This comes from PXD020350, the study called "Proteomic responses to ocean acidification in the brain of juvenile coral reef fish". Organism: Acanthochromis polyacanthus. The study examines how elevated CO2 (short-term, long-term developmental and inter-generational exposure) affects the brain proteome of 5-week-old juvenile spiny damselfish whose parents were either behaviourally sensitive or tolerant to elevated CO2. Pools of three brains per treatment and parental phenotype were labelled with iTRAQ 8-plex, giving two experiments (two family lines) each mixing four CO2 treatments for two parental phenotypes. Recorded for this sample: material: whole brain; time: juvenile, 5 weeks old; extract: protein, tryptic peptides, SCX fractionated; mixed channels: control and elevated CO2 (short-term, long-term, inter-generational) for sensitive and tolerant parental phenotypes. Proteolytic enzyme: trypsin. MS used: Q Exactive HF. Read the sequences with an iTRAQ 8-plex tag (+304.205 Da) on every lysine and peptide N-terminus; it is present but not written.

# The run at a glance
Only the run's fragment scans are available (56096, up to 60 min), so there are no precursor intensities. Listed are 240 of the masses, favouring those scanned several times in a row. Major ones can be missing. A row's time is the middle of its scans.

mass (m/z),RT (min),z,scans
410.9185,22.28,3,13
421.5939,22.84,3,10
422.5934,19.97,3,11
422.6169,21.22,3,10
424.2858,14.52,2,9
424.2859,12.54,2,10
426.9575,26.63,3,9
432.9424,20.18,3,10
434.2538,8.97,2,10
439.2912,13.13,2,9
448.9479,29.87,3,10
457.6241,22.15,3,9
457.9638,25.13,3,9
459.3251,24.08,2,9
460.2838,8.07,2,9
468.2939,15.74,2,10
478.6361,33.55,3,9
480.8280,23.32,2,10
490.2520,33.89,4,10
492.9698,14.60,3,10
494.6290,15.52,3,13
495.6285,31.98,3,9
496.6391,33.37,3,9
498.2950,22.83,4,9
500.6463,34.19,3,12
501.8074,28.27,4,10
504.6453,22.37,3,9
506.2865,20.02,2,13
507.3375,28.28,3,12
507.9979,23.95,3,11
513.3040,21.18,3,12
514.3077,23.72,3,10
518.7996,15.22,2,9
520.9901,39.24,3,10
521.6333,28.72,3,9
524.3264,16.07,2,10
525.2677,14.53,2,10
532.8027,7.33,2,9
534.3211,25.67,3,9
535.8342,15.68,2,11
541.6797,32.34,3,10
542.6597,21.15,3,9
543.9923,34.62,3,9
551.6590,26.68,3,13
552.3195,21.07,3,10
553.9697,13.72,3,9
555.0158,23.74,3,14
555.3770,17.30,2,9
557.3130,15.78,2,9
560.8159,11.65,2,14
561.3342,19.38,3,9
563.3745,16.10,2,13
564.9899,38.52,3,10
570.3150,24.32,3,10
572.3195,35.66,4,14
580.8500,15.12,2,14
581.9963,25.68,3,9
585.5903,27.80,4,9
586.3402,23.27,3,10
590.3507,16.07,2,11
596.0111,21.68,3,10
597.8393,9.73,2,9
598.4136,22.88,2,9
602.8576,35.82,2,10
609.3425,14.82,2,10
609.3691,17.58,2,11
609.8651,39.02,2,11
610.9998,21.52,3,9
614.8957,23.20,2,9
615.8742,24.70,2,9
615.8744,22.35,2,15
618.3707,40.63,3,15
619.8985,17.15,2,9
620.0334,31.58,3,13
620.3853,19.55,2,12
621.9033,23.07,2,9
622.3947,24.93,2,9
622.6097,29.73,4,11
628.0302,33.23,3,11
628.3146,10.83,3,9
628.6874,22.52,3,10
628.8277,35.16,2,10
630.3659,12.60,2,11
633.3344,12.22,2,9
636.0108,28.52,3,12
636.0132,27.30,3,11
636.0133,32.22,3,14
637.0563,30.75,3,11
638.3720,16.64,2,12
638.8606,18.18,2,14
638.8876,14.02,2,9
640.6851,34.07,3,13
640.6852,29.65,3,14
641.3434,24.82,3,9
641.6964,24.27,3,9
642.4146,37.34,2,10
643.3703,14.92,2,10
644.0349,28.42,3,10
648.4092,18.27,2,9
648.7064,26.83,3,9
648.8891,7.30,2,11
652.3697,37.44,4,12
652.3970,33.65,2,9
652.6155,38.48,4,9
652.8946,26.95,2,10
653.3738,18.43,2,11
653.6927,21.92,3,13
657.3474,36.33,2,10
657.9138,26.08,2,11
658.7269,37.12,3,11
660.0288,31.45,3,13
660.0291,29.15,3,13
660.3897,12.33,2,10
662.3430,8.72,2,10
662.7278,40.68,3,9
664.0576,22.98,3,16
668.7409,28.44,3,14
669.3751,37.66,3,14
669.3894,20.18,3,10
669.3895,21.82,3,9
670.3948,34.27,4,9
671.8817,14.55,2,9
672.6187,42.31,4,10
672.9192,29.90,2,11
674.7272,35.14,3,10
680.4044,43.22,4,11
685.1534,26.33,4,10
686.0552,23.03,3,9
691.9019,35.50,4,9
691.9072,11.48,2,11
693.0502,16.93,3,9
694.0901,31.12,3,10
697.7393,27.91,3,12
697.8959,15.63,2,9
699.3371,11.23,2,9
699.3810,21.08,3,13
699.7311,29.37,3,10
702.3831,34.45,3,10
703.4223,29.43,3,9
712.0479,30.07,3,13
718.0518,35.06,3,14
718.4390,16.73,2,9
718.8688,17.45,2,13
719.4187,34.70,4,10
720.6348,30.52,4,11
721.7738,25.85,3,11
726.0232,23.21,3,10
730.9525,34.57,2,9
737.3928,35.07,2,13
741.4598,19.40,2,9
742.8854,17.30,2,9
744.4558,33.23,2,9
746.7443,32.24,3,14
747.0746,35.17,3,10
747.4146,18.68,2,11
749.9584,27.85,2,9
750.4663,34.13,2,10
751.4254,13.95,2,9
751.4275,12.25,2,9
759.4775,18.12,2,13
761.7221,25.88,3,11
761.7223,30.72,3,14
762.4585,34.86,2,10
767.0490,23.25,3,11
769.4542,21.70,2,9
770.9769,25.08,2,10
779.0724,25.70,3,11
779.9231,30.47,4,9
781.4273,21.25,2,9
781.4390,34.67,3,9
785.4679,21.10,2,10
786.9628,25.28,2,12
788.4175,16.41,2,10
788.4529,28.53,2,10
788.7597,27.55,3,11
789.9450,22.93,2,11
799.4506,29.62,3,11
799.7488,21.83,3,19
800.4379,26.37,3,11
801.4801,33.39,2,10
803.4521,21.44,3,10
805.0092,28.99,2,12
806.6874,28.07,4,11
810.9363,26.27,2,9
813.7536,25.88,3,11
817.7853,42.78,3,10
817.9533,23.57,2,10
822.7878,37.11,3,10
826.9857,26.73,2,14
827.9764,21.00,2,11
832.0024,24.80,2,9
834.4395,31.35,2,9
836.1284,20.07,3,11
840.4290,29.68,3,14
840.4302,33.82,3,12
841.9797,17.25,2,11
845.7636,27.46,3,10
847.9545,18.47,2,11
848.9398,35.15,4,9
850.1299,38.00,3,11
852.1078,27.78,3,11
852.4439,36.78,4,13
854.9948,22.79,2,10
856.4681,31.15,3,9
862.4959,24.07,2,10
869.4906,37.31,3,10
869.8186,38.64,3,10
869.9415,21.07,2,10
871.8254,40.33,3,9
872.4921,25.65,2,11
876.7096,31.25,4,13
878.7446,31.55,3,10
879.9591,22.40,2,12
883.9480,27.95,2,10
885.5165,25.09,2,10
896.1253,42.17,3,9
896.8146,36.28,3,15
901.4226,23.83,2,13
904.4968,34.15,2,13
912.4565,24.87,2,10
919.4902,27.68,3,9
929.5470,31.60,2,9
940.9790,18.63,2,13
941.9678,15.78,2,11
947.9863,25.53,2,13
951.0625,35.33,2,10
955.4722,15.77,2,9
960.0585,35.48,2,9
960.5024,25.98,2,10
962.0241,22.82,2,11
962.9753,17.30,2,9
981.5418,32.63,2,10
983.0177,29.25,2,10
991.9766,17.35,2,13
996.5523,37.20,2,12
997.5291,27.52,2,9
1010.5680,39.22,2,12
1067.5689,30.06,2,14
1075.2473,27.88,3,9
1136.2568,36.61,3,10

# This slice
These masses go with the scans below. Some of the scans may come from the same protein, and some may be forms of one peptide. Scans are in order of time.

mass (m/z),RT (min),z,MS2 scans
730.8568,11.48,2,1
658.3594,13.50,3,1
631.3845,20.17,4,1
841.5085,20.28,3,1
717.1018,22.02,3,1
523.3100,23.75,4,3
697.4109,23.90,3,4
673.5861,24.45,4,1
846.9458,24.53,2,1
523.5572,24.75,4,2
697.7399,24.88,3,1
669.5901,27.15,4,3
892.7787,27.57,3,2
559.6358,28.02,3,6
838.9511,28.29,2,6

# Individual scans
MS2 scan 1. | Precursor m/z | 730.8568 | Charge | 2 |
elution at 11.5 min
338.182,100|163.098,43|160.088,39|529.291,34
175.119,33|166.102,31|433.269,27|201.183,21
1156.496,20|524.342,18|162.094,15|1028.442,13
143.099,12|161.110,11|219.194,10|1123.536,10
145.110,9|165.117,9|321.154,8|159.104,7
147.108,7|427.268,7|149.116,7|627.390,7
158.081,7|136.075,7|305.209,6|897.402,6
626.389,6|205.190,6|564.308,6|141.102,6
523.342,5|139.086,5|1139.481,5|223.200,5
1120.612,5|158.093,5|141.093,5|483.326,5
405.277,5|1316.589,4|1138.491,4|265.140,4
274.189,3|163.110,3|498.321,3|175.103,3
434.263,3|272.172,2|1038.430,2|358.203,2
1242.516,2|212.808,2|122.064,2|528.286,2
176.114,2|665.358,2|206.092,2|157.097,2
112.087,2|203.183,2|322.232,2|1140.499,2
Peptide candidates:
#1 QMTQNTDYR - 0.99
Explained peaks: 338.182 -> y2, 175.119 -> y1, 433.269 -> b1, 1028.442 -> y8, 1123.536 -> b7, 321.154 -> y2-NH3, 136.075 -> Imm-Y, 305.209 -> whole tag, 897.402 -> y7, 564.308 -> b2, 158.093 -> y1-NH3, 405.277 -> a1, 665.358 -> b3, 112.087 -> Imm-R-NH3

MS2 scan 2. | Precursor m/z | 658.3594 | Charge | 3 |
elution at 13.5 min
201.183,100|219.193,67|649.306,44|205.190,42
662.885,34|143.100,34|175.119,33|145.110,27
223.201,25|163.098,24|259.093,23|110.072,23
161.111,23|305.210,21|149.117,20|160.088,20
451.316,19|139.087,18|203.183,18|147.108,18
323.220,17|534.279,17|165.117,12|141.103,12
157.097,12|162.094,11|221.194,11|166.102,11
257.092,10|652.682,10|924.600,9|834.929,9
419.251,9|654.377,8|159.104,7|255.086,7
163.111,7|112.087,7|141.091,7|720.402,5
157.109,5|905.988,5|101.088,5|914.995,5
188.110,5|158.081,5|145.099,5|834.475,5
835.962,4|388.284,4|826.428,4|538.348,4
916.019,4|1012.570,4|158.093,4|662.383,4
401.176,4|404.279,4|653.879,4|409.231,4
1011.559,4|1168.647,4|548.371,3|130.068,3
Peptide candidates:
#1 NDDERDKFLGR - 0.99
Explained peaks: 649.306 -> b3, 662.885 -> y8^2+, 175.119 -> y1, 305.210 -> whole tag, 534.279 -> b2, 652.682 -> precursor-NH3^3+, 924.600 -> y5, 419.251 -> b1, 654.377 -> y8-NH3^2+, 112.087 -> Imm-R-NH3, 720.402 -> y9^2+, 157.109 -> y1-H2O, 158.093 -> y1-NH3, 653.879 -> y8-H2O^2+

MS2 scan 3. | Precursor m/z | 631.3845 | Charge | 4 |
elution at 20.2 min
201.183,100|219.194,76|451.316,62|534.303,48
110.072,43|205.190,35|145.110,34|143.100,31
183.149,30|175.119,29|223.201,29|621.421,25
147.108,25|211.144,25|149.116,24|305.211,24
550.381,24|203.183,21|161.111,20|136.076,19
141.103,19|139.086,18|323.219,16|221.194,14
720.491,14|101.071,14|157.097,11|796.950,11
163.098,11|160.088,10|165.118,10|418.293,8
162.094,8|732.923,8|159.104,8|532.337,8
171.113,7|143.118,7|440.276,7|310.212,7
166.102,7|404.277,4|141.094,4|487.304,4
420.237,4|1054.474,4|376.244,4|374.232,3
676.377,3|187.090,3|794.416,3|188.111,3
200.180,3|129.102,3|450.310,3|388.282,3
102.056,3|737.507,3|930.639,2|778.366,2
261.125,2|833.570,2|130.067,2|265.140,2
Peptide candidates:
#1 KAHENYLQPLVAVK - 0.99
Explained peaks: 451.316 -> y1, 110.072 -> Imm-H, 621.421 -> y3, 305.211 -> whole tag, 550.381 -> y2, 136.076 -> Imm-Y, 720.491 -> y4, 101.071 -> Imm-Q, 796.950 -> b8^2+, 732.923 -> b7^2+, 310.212 -> internal-PLV, 676.377 -> b6^2+, 102.056 -> Imm-E, 737.507 -> b1, 930.639 -> y6, 833.570 -> y5

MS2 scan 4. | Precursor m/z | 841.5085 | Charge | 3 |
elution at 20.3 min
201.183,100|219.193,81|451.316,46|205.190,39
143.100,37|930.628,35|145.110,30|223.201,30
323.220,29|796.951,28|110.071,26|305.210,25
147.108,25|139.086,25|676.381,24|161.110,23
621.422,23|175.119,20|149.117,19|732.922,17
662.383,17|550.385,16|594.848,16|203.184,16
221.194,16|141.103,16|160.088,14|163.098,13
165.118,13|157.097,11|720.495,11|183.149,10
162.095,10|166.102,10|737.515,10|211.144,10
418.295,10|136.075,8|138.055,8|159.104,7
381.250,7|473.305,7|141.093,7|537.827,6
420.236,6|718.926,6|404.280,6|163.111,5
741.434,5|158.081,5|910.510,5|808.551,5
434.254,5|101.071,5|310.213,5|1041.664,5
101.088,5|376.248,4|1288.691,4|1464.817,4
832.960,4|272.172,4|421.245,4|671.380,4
Same neutral mass as scan 3, in a different charge state and at about the same time. Recurring here: that scan's b6^2+, b7^2+, b8^2+, y1, y2, y3, y4 and y6.
Peptide candidates:
#1 KAHENYLQPLVAVK - 0.99
Explained peaks: 451.316 -> y1, 930.628 -> y6, 796.951 -> b8^2+, 110.071 -> Imm-H, 305.210 -> whole tag, 676.381 -> b6^2+, 621.422 -> y3, 732.922 -> b7^2+, 550.385 -> y2, 594.848 -> b5^2+, 720.495 -> y4, 737.515 -> b1, 136.075 -> Imm-Y, 381.250 -> internal-PLVA, 473.305 -> b3^2+, 537.827 -> b4^2+, 808.551 -> b2, 101.071 -> Imm-Q, 310.213 -> internal-PLV, 1041.664 -> y7-NH3

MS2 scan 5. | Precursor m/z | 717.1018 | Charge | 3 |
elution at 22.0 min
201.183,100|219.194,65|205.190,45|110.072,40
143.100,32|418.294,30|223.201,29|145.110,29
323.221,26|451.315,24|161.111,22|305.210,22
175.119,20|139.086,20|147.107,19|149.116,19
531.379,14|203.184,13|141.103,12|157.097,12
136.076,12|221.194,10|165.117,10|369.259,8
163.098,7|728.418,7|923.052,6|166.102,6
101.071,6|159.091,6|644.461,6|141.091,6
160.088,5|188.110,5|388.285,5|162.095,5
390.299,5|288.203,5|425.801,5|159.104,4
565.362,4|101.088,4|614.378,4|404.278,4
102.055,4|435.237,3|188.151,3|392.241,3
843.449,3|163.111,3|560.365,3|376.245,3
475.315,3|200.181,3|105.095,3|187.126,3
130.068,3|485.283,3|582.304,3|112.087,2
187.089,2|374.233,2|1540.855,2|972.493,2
Peptide candidates:
#1 LLLTKEDYNK - 0.90
Explained peaks: 418.294 -> b1, 451.315 -> y1, 305.210 -> whole tag, 531.379 -> b2, 136.076 -> Imm-Y, 728.418 -> y3, 644.461 -> b3, 390.299 -> a1, 565.362 -> y2, 102.055 -> Imm-E, 843.449 -> y4, 972.493 -> y5

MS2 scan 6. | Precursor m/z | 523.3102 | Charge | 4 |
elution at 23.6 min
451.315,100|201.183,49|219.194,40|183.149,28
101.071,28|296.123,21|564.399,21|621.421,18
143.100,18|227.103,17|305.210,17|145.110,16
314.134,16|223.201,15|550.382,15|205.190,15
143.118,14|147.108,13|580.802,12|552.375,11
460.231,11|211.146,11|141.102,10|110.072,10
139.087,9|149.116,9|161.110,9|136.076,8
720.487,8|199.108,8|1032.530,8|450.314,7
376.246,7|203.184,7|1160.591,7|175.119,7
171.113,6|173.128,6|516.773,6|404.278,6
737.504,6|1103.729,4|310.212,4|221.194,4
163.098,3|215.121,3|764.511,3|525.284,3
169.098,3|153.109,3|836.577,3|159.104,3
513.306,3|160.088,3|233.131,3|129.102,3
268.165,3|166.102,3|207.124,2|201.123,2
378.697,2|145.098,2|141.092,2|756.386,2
Against scan 4, this peptide measures about 432.29 Da lighter. Shared peaks include that scan's y1, y2, y3 and y4. Shifted by that mass, divided by the ion's charge: that scan's b5^2+ to 378.697 (b4^2+ here), b6^2+ to 460.231 (b5^2+ here), b7^2+ to 516.773 (b6^2+ here), b8^2+ to 580.802 (b7^2+ here).
Peptide candidates:
#1 AHENYLQPLVAVK - 0.99
Explained peaks: 451.315 -> y1, 101.071 -> Imm-Q, 621.421 -> y3, 305.210 -> whole tag, 550.382 -> y2, 580.802 -> b7^2+, 460.231 -> b5^2+, 110.072 -> Imm-H, 136.076 -> Imm-Y, 720.487 -> y4, 1032.530 -> b6, 376.246 -> b1, 1160.591 -> b7, 516.773 -> b6^2+, 310.212 -> internal-PLV, 513.306 -> b2, 378.697 -> b4^2+, 756.386 -> b4

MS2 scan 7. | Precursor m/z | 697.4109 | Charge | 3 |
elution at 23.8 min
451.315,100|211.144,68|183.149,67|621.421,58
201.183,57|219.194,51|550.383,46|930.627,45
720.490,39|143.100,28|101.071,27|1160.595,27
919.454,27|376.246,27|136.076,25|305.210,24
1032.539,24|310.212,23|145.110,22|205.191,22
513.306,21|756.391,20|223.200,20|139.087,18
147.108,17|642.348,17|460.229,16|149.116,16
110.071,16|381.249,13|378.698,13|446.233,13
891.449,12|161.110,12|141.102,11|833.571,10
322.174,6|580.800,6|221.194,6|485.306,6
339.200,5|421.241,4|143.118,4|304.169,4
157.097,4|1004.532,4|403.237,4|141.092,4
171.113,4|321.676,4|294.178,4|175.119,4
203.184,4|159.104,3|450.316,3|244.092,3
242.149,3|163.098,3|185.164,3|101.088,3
Same neutral mass as scan 6, at another charge and at about the same time. Shared peaks include scan 6's b5^2+, b6, b7, b7^2+, y1, y2, y3 and y4.
Peptide candidates:
#1 AHENYLQPLVAVK - 0.99
Explained peaks: 451.315 -> y1, 211.144 -> internal-PL, 183.149 -> internal-PL-CO, 621.421 -> y3, 550.383 -> y2, 930.627 -> y6, 720.490 -> y4, 101.071 -> Imm-Q, 1160.595 -> b7, 919.454 -> b5, 376.246 -> b1, 136.076 -> Imm-Y, 305.210 -> whole tag, 1032.539 -> b6, 310.212 -> internal-PLV, 513.306 -> b2, 756.391 -> b4, 642.348 -> b3, 460.229 -> b5^2+, 110.071 -> Imm-H, 381.249 -> internal-PLVA, 378.698 -> b4^2+, 833.571 -> y5, 580.800 -> b7^2+, 485.306 -> a2, 339.200 -> internal-LQP, 143.118 -> internal-VA-CO, 171.113 -> internal-VA, 321.676 -> b3^2+, 244.092 -> internal-EN, 242.149 -> internal-LQ

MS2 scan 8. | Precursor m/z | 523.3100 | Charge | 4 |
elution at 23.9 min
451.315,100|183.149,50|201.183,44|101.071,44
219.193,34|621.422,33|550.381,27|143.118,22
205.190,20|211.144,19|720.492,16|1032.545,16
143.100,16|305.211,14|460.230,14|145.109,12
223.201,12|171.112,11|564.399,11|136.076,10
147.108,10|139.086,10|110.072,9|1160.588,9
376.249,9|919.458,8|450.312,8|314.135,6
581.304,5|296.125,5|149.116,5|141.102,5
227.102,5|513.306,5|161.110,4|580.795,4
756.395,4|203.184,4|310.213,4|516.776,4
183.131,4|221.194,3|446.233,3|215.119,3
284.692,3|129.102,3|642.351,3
Same neutral mass as scan 7, in a different charge state and at about the same time. Recurring here: that scan's b5^2+, b6, b7, b7^2+, y1, y2, y3 and y4.
Peptide candidates:
#1 AHENYLQPLVAVK - 0.99
Explained peaks: 451.315 -> y1, 183.149 -> internal-PL-CO, 101.071 -> Imm-Q, 621.422 -> y3, 550.381 -> y2, 143.118 -> internal-VA-CO, 211.144 -> internal-PL, 720.492 -> y4, 1032.545 -> b6, 305.211 -> whole tag, 460.230 -> b5^2+, 171.112 -> internal-VA, 136.076 -> Imm-Y, 110.072 -> Imm-H, 1160.588 -> b7, 376.249 -> b1, 919.458 -> b5, 513.306 -> b2, 580.795 -> b7^2+, 756.395 -> b4, 310.213 -> internal-PLV, 516.776 -> b6^2+, 642.351 -> b3

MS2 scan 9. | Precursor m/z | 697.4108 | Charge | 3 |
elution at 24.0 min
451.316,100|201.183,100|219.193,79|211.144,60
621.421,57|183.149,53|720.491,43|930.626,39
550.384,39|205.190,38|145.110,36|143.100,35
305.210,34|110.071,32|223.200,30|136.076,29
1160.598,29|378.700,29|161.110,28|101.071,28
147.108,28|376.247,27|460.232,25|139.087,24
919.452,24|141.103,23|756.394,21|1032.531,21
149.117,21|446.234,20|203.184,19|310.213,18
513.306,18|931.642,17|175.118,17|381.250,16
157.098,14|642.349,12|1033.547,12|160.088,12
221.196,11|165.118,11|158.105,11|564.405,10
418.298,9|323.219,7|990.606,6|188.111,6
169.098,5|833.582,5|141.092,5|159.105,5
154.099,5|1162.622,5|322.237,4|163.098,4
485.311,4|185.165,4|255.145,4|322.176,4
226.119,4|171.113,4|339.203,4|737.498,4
The same precursor as scan 7 and at about the same time. Shared peaks include scan 7's b6, b7, y1, y2, y3, y4, y5 and y6.
Peptide candidates:
#1 AHENYLQPLVAVK - 0.99
Explained peaks: 451.316 -> y1, 621.421 -> y3, 720.491 -> y4, 930.626 -> y6, 550.384 -> y2, 305.210 -> whole tag, 110.071 -> Imm-H, 136.076 -> Imm-Y, 1160.598 -> b7, 378.700 -> b4^2+, 101.071 -> Imm-Q, 376.247 -> b1, 460.232 -> b5^2+, 919.452 -> b5, 756.394 -> b4, 1032.531 -> b6, 310.213 -> internal-PLV, 513.306 -> b2, 381.250 -> internal-PLVA, 642.349 -> b3, 833.582 -> y5, 485.311 -> a2, 339.203 -> internal-LQP

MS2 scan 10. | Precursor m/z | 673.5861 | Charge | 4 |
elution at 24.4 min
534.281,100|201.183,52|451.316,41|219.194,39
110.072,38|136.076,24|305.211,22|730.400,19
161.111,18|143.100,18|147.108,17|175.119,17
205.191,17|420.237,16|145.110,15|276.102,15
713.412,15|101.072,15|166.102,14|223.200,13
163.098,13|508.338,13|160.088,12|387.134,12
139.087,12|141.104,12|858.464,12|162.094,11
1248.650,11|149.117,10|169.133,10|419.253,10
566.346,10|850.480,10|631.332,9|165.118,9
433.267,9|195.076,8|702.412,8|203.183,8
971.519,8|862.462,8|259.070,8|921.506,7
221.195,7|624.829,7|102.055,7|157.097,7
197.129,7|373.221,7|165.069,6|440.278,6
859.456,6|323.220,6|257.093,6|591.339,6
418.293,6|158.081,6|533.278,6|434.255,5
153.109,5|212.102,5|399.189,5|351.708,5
Peptide candidates:
#1 DNPVQM[Oxidation]QYFPTEAHFDK - 0.99
Explained peaks: 534.281 -> b2, 451.316 -> y1, 110.072 -> Imm-H, 136.076 -> Imm-Y, 305.211 -> whole tag, 730.400 -> b4, 420.237 -> b1, 713.412 -> y3, 101.072 -> Imm-Q, 858.464 -> b5, 1248.650 -> y8, 566.346 -> y2, 850.480 -> y4, 631.332 -> b3, 702.412 -> a4, 921.506 -> y5, 624.829 -> y8^2+, 102.055 -> Imm-E, 399.189 -> internal-PTEA

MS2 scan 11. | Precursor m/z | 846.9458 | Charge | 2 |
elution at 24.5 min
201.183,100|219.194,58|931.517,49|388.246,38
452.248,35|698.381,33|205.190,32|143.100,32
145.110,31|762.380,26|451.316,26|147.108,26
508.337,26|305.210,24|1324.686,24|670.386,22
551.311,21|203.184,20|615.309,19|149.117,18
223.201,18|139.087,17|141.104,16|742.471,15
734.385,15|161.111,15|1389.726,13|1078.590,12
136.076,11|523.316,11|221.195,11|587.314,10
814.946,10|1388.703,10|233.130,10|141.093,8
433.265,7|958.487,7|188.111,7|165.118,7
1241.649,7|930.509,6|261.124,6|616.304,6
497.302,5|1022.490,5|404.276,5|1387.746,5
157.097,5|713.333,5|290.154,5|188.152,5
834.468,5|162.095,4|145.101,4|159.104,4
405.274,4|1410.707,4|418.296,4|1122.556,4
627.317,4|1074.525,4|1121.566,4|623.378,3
Peptide candidates:
#1 M[Oxidation]YFPYYGK - 0.99
Explained peaks: 931.517 -> y5, 452.248 -> b1, 698.381 -> b3-CH4SO, 762.380 -> b3, 451.316 -> y1, 508.337 -> y2, 305.210 -> whole tag, 551.311 -> b2-CH4SO, 615.309 -> b2, 734.385 -> a3, 1078.590 -> y6, 136.076 -> Imm-Y, 587.314 -> a2, 814.946 -> precursor-CH4SO^2+, 1241.649 -> y7, 1022.490 -> b5, 834.468 -> y4, 1121.566 -> b6-CH4SO

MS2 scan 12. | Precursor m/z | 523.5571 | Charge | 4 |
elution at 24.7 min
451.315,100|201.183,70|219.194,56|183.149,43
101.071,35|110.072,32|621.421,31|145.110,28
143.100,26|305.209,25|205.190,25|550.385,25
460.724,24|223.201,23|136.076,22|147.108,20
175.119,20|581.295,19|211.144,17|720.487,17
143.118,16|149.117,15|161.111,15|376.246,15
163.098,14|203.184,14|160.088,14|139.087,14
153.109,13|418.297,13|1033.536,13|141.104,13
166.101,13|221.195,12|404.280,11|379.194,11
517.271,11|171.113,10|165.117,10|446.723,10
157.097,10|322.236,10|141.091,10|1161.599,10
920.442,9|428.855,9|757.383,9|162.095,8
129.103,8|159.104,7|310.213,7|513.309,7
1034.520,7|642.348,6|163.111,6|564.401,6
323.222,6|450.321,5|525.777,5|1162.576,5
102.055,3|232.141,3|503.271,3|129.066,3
Relative to scan 6, this peptide measures about 0.99 Da heavier. Shared peaks include scan 6's b1, b2, y1, y2, y3 and y4. Moved by the same mass, divided by the ion's charge: that scan's b4 to 757.383, b4^2+ to 379.194, b5^2+ to 460.724, b6 to 1033.536, b6^2+ to 517.271.
Peptide candidates:
#1 AHEN[Deamidated]YLQPLVAVK - 0.99
Explained peaks: 451.315 -> y1, 101.071 -> Imm-Q, 110.072 -> Imm-H, 621.421 -> y3, 305.209 -> whole tag, 550.385 -> y2, 460.724 -> b5^2+, 136.076 -> Imm-Y, 581.295 -> b7^2+, 720.487 -> y4, 376.246 -> b1, 1033.536 -> b6, 379.194 -> b4^2+, 517.271 -> b6^2+, 1161.599 -> b7, 920.442 -> b5, 757.383 -> b4, 310.213 -> internal-PLV, 513.309 -> b2, 642.348 -> b3, 102.055 -> Imm-E

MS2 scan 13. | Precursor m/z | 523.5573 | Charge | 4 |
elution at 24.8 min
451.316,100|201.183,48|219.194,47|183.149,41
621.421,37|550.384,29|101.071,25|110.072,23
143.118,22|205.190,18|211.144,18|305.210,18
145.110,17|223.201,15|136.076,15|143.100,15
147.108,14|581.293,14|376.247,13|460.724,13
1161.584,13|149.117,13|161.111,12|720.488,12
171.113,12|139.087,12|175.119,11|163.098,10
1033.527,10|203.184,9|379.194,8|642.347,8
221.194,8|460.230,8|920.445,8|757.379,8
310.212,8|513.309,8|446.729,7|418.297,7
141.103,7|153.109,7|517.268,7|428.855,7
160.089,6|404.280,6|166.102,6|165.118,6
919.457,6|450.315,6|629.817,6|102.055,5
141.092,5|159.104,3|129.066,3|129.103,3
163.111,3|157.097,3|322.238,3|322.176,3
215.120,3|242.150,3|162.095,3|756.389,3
Same precursor as scan 12 and at about the same time. Recurring here: scan 12's b6, b6^2+, b7, b7^2+, y1, y2, y3 and y4.
Peptide candidates:
#1 AHEN[Deamidated]YLQPLVAVK - 0.98
Explained peaks: 451.316 -> y1, 621.421 -> y3, 550.384 -> y2, 101.071 -> Imm-Q, 110.072 -> Imm-H, 305.210 -> whole tag, 136.076 -> Imm-Y, 581.293 -> b7^2+, 376.247 -> b1, 460.724 -> b5^2+, 1161.584 -> b7, 720.488 -> y4, 1033.527 -> b6, 379.194 -> b4^2+, 642.347 -> b3, 920.445 -> b5, 757.379 -> b4, 310.212 -> internal-PLV, 513.309 -> b2, 517.268 -> b6^2+, 629.817 -> b8^2+, 102.055 -> Imm-E

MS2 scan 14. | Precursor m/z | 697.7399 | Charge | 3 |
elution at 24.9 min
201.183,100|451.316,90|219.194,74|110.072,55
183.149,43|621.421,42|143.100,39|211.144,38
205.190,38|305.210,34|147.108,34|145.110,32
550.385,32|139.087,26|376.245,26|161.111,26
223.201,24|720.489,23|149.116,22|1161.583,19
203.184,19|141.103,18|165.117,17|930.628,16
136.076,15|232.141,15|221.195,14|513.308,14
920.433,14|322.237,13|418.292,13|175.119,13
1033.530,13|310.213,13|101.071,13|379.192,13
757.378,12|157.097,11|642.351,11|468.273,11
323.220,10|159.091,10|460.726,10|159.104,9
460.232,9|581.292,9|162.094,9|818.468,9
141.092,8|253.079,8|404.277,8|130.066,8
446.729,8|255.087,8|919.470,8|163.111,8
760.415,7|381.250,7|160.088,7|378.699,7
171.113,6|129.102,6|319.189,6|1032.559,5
The same neutral mass as scan 12, in a different charge state and at about the same time. Shared peaks include that scan's b5^2+, b6, b7, b7^2+, y1, y2, y3 and y4.
Peptide candidates:
#1 AHEN[Deamidated]YLQPLVAVK - 0.99
Explained peaks: 451.316 -> y1, 110.072 -> Imm-H, 621.421 -> y3, 305.210 -> whole tag, 550.385 -> y2, 376.245 -> b1, 720.489 -> y4, 1161.583 -> b7, 930.628 -> y6, 136.076 -> Imm-Y, 513.308 -> b2, 920.433 -> b5, 1033.530 -> b6, 310.213 -> internal-PLV, 101.071 -> Imm-Q, 379.192 -> b4^2+, 757.378 -> b4, 642.351 -> b3, 460.726 -> b5^2+, 581.292 -> b7^2+, 381.250 -> internal-PLVA

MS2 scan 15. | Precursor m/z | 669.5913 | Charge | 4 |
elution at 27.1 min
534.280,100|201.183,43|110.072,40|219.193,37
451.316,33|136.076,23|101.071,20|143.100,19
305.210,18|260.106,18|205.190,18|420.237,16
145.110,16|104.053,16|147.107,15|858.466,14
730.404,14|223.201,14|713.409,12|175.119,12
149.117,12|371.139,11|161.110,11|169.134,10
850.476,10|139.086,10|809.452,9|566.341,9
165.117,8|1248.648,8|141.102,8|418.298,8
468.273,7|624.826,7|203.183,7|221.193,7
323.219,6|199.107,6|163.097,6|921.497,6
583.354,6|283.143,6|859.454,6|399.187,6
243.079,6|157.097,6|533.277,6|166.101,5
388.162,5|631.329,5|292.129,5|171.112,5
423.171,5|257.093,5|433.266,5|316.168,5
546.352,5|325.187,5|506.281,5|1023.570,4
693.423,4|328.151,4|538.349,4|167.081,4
Relative to scan 10, this peptide measures about 15.98 Da lighter. The peaks in common include that scan's b5, y1, y2, y3, y4, y5, y8 and y8^2+.
Peptide candidates:
#1 DNPVQMQYFPTEAHFDK - 0.99
Explained peaks: 534.280 -> b2, 110.072 -> Imm-H, 451.316 -> y1, 136.076 -> Imm-Y, 101.071 -> Imm-Q, 305.210 -> whole tag, 260.106 -> internal-QM, 420.237 -> b1, 104.053 -> Imm-M, 858.466 -> b5, 730.404 -> b4, 713.409 -> y3, 850.476 -> y4, 566.341 -> y2, 1248.648 -> y8, 624.826 -> y8^2+, 199.107 -> internal-PT, 921.497 -> y5, 399.187 -> internal-PTEA, 388.162 -> internal-QMQ, 631.329 -> b3, 292.129 -> internal-QY, 171.112 -> internal-PT-CO, 325.187 -> internal-PVQ, 506.281 -> a2, 328.151 -> internal-PTE

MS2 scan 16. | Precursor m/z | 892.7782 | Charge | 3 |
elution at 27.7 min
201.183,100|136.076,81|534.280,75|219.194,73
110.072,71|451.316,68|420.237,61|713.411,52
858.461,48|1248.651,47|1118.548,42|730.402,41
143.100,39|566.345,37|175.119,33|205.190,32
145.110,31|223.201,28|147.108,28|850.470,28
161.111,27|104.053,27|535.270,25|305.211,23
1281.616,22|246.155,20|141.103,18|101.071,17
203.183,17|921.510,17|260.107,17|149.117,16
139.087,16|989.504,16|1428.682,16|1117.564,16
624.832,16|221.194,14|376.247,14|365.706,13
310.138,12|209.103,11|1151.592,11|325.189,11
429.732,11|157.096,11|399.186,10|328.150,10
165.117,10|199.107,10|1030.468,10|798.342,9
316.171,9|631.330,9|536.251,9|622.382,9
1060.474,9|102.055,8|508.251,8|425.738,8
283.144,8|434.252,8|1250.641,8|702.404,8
Against scan 15, this peptide measures about 0.98 Da heavier. The peaks in common include that scan's b5, y1, y2, y3, y4, y5, y8 and y8^2+.
Peptide candidates:
#1 DNPVQMQ[Deamidated]YFPTEAHFDK - 0.95
Explained peaks: 136.076 -> Imm-Y, 534.280 -> b2, 110.072 -> Imm-H, 451.316 -> y1, 420.237 -> b1, 713.411 -> y3, 858.461 -> b5, 1248.651 -> y8, 1118.548 -> b7, 730.402 -> b4, 566.345 -> y2, 850.470 -> y4, 104.053 -> Imm-M, 305.211 -> whole tag, 1281.616 -> b8, 101.071 -> Imm-Q, 921.510 -> y5, 260.107 -> internal-QM, 989.504 -> b6, 1428.682 -> b9, 624.832 -> y8^2+, 310.138 -> internal-PTE-H2O, 209.103 -> internal-AH, 1151.592 -> y7, 325.189 -> internal-PVQ, 399.186 -> internal-PTEA, 328.150 -> internal-PTE, 199.107 -> internal-PT, 631.330 -> b3, 102.055 -> Imm-E, 425.738 -> y4^2+, 702.404 -> a4

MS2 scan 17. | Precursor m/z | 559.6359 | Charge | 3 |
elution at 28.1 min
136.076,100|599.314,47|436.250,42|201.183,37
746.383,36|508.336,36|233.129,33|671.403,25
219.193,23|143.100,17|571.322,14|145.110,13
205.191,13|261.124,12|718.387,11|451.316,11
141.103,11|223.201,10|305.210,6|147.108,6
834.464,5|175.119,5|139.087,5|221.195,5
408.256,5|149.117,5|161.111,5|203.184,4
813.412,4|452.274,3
Against scan 11, this peptide measures about 15.99 Da lighter. Shared peaks include scan 11's y1, y2 and y4. Shifted by that mass: that scan's b1 to 436.250, b2 to 599.314, b3 to 746.383.
Peptide candidates:
#1 MYFPYYGK - 0.99
Explained peaks: 136.076 -> Imm-Y, 599.314 -> b2, 436.250 -> b1, 746.383 -> b3, 508.336 -> y2, 233.129 -> internal-PY-CO, 671.403 -> y3, 571.322 -> a2, 261.124 -> internal-PY, 718.387 -> a3, 451.316 -> y1, 305.210 -> whole tag, 834.464 -> y4, 408.256 -> a1

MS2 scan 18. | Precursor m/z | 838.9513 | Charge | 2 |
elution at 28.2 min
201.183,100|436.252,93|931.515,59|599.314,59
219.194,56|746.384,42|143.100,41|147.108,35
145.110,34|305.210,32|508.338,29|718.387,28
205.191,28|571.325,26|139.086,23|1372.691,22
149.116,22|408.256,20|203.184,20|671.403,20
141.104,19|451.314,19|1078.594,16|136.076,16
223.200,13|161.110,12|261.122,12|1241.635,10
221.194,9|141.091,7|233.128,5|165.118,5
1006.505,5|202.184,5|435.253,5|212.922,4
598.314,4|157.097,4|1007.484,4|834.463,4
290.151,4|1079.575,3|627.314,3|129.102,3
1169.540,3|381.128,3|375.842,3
The same neutral mass as scan 17, at another charge and at about the same time. The peaks in common include that scan's b1, b2, b3, y1, y2, y3 and y4.
Peptide candidates:
#1 MYFPYYGK - 0.99
Explained peaks: 436.252 -> b1, 931.515 -> y5, 599.314 -> b2, 746.384 -> b3, 305.210 -> whole tag, 508.338 -> y2, 718.387 -> a3, 571.325 -> a2, 408.256 -> a1, 671.403 -> y3, 451.314 -> y1, 1078.594 -> y6, 136.076 -> Imm-Y, 261.122 -> internal-PY, 1241.635 -> y7, 233.128 -> internal-PY-CO, 1006.505 -> b5, 834.463 -> y4

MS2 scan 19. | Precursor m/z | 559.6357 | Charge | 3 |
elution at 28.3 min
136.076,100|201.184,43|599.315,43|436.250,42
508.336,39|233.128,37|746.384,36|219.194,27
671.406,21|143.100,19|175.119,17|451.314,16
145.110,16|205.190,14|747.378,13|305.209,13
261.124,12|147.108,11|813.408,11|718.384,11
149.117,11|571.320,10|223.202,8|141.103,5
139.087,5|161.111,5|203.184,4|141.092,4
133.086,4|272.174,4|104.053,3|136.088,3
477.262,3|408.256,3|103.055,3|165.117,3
The same precursor as scan 17 and at about the same time. The peaks in common include scan 17's b1, b2, b3, y1, y2 and y3.
Peptide candidates:
#1 MYFPYYGK - 0.98
Explained peaks: 136.076 -> Imm-Y, 599.315 -> b2, 436.250 -> b1, 508.336 -> y2, 233.128 -> internal-PY-CO, 746.384 -> b3, 671.406 -> y3, 451.314 -> y1, 305.209 -> whole tag, 261.124 -> internal-PY, 718.384 -> a3, 571.320 -> a2, 104.053 -> Imm-M, 408.256 -> a1

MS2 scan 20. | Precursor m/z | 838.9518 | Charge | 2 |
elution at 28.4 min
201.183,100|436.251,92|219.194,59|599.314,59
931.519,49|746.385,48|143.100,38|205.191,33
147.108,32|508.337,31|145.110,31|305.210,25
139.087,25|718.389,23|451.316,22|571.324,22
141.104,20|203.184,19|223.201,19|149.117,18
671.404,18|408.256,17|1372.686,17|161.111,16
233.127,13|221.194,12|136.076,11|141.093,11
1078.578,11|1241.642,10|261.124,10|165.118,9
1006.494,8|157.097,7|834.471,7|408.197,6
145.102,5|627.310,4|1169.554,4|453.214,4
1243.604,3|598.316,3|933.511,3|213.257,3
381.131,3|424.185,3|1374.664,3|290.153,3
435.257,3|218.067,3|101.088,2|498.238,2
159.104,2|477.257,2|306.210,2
Same precursor as scan 18 and at about the same time. The peaks in common include that scan's b5, y1, y2, y3, y4, y5, y6 and y7.
Peptide candidates:
#1 MYFPYYGK - 0.99
Explained peaks: 436.251 -> b1, 599.314 -> b2, 931.519 -> y5, 746.385 -> b3, 508.337 -> y2, 305.210 -> whole tag, 718.389 -> a3, 451.316 -> y1, 571.324 -> a2, 671.404 -> y3, 408.256 -> a1, 233.127 -> internal-PY-CO, 136.076 -> Imm-Y, 1078.578 -> y6, 1241.642 -> y7, 261.124 -> internal-PY, 1006.494 -> b5, 834.471 -> y4, 1169.554 -> b6, 424.185 -> internal-PYY

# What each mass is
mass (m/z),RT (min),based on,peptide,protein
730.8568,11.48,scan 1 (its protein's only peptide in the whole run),QMTQNTDYR,Golgi apparatus protein 1 (A0A3Q1FZI2) (rests on one peptide)
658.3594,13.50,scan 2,NDDERDKFLGR,Sodium/potassium-transporting ATPase subunit beta (A0A3Q1F2J2)
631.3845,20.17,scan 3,KAHENYLQPLVAVK,Sodium/potassium-transporting ATPase subunit beta (A0A3Q1F2J2)
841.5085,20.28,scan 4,KAHENYLQPLVAVK,Sodium/potassium-transporting ATPase subunit beta (A0A3Q1F2J2)
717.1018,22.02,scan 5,LLLTKEDYNK,Sodium/potassium-transporting ATPase subunit beta (A0A3Q1F2J2)
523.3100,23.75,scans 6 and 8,AHENYLQPLVAVK,Sodium/potassium-transporting ATPase subunit beta (A0A3Q1F2J2)
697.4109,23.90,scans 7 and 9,AHENYLQPLVAVK,Sodium/potassium-transporting ATPase subunit beta (A0A3Q1F2J2)
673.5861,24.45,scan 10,DNPVQM[Oxidation]QYFPTEAHFDK,Sodium/potassium-transporting ATPase subunit beta (A0A3Q1F2J2)
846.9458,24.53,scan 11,M[Oxidation]YFPYYGK,Sodium/potassium-transporting ATPase subunit beta (A0A3Q1F2J2)
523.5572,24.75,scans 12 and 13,AHEN[Deamidated]YLQPLVAVK,Sodium/potassium-transporting ATPase subunit beta (A0A3Q1F2J2)
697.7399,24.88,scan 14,AHEN[Deamidated]YLQPLVAVK,Sodium/potassium-transporting ATPase subunit beta (A0A3Q1F2J2)
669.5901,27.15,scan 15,DNPVQMQYFPTEAHFDK,Sodium/potassium-transporting ATPase subunit beta (A0A3Q1F2J2)
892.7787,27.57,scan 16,DNPVQMQ[Deamidated]YFPTEAHFDK,Sodium/potassium-transporting ATPase subunit beta (A0A3Q1F2J2)
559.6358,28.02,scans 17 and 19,MYFPYYGK,Sodium/potassium-transporting ATPase subunit beta (A0A3Q1F2J2)
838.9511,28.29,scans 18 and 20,MYFPYYGK,Sodium/potassium-transporting ATPase subunit beta (A0A3Q1F2J2)

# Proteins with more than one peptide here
- Scans 2, 3, 4, 5, 6, 7, 8, 9, 10, 11, 12, 13, 14, 15, 16, 17, 18, 19 and 20: 6 peptides of Sodium/potassium-transporting ATPase subunit beta (A0A3Q1F2J2). These scans cover residues 197-245 and 260-270 of its 279 residues.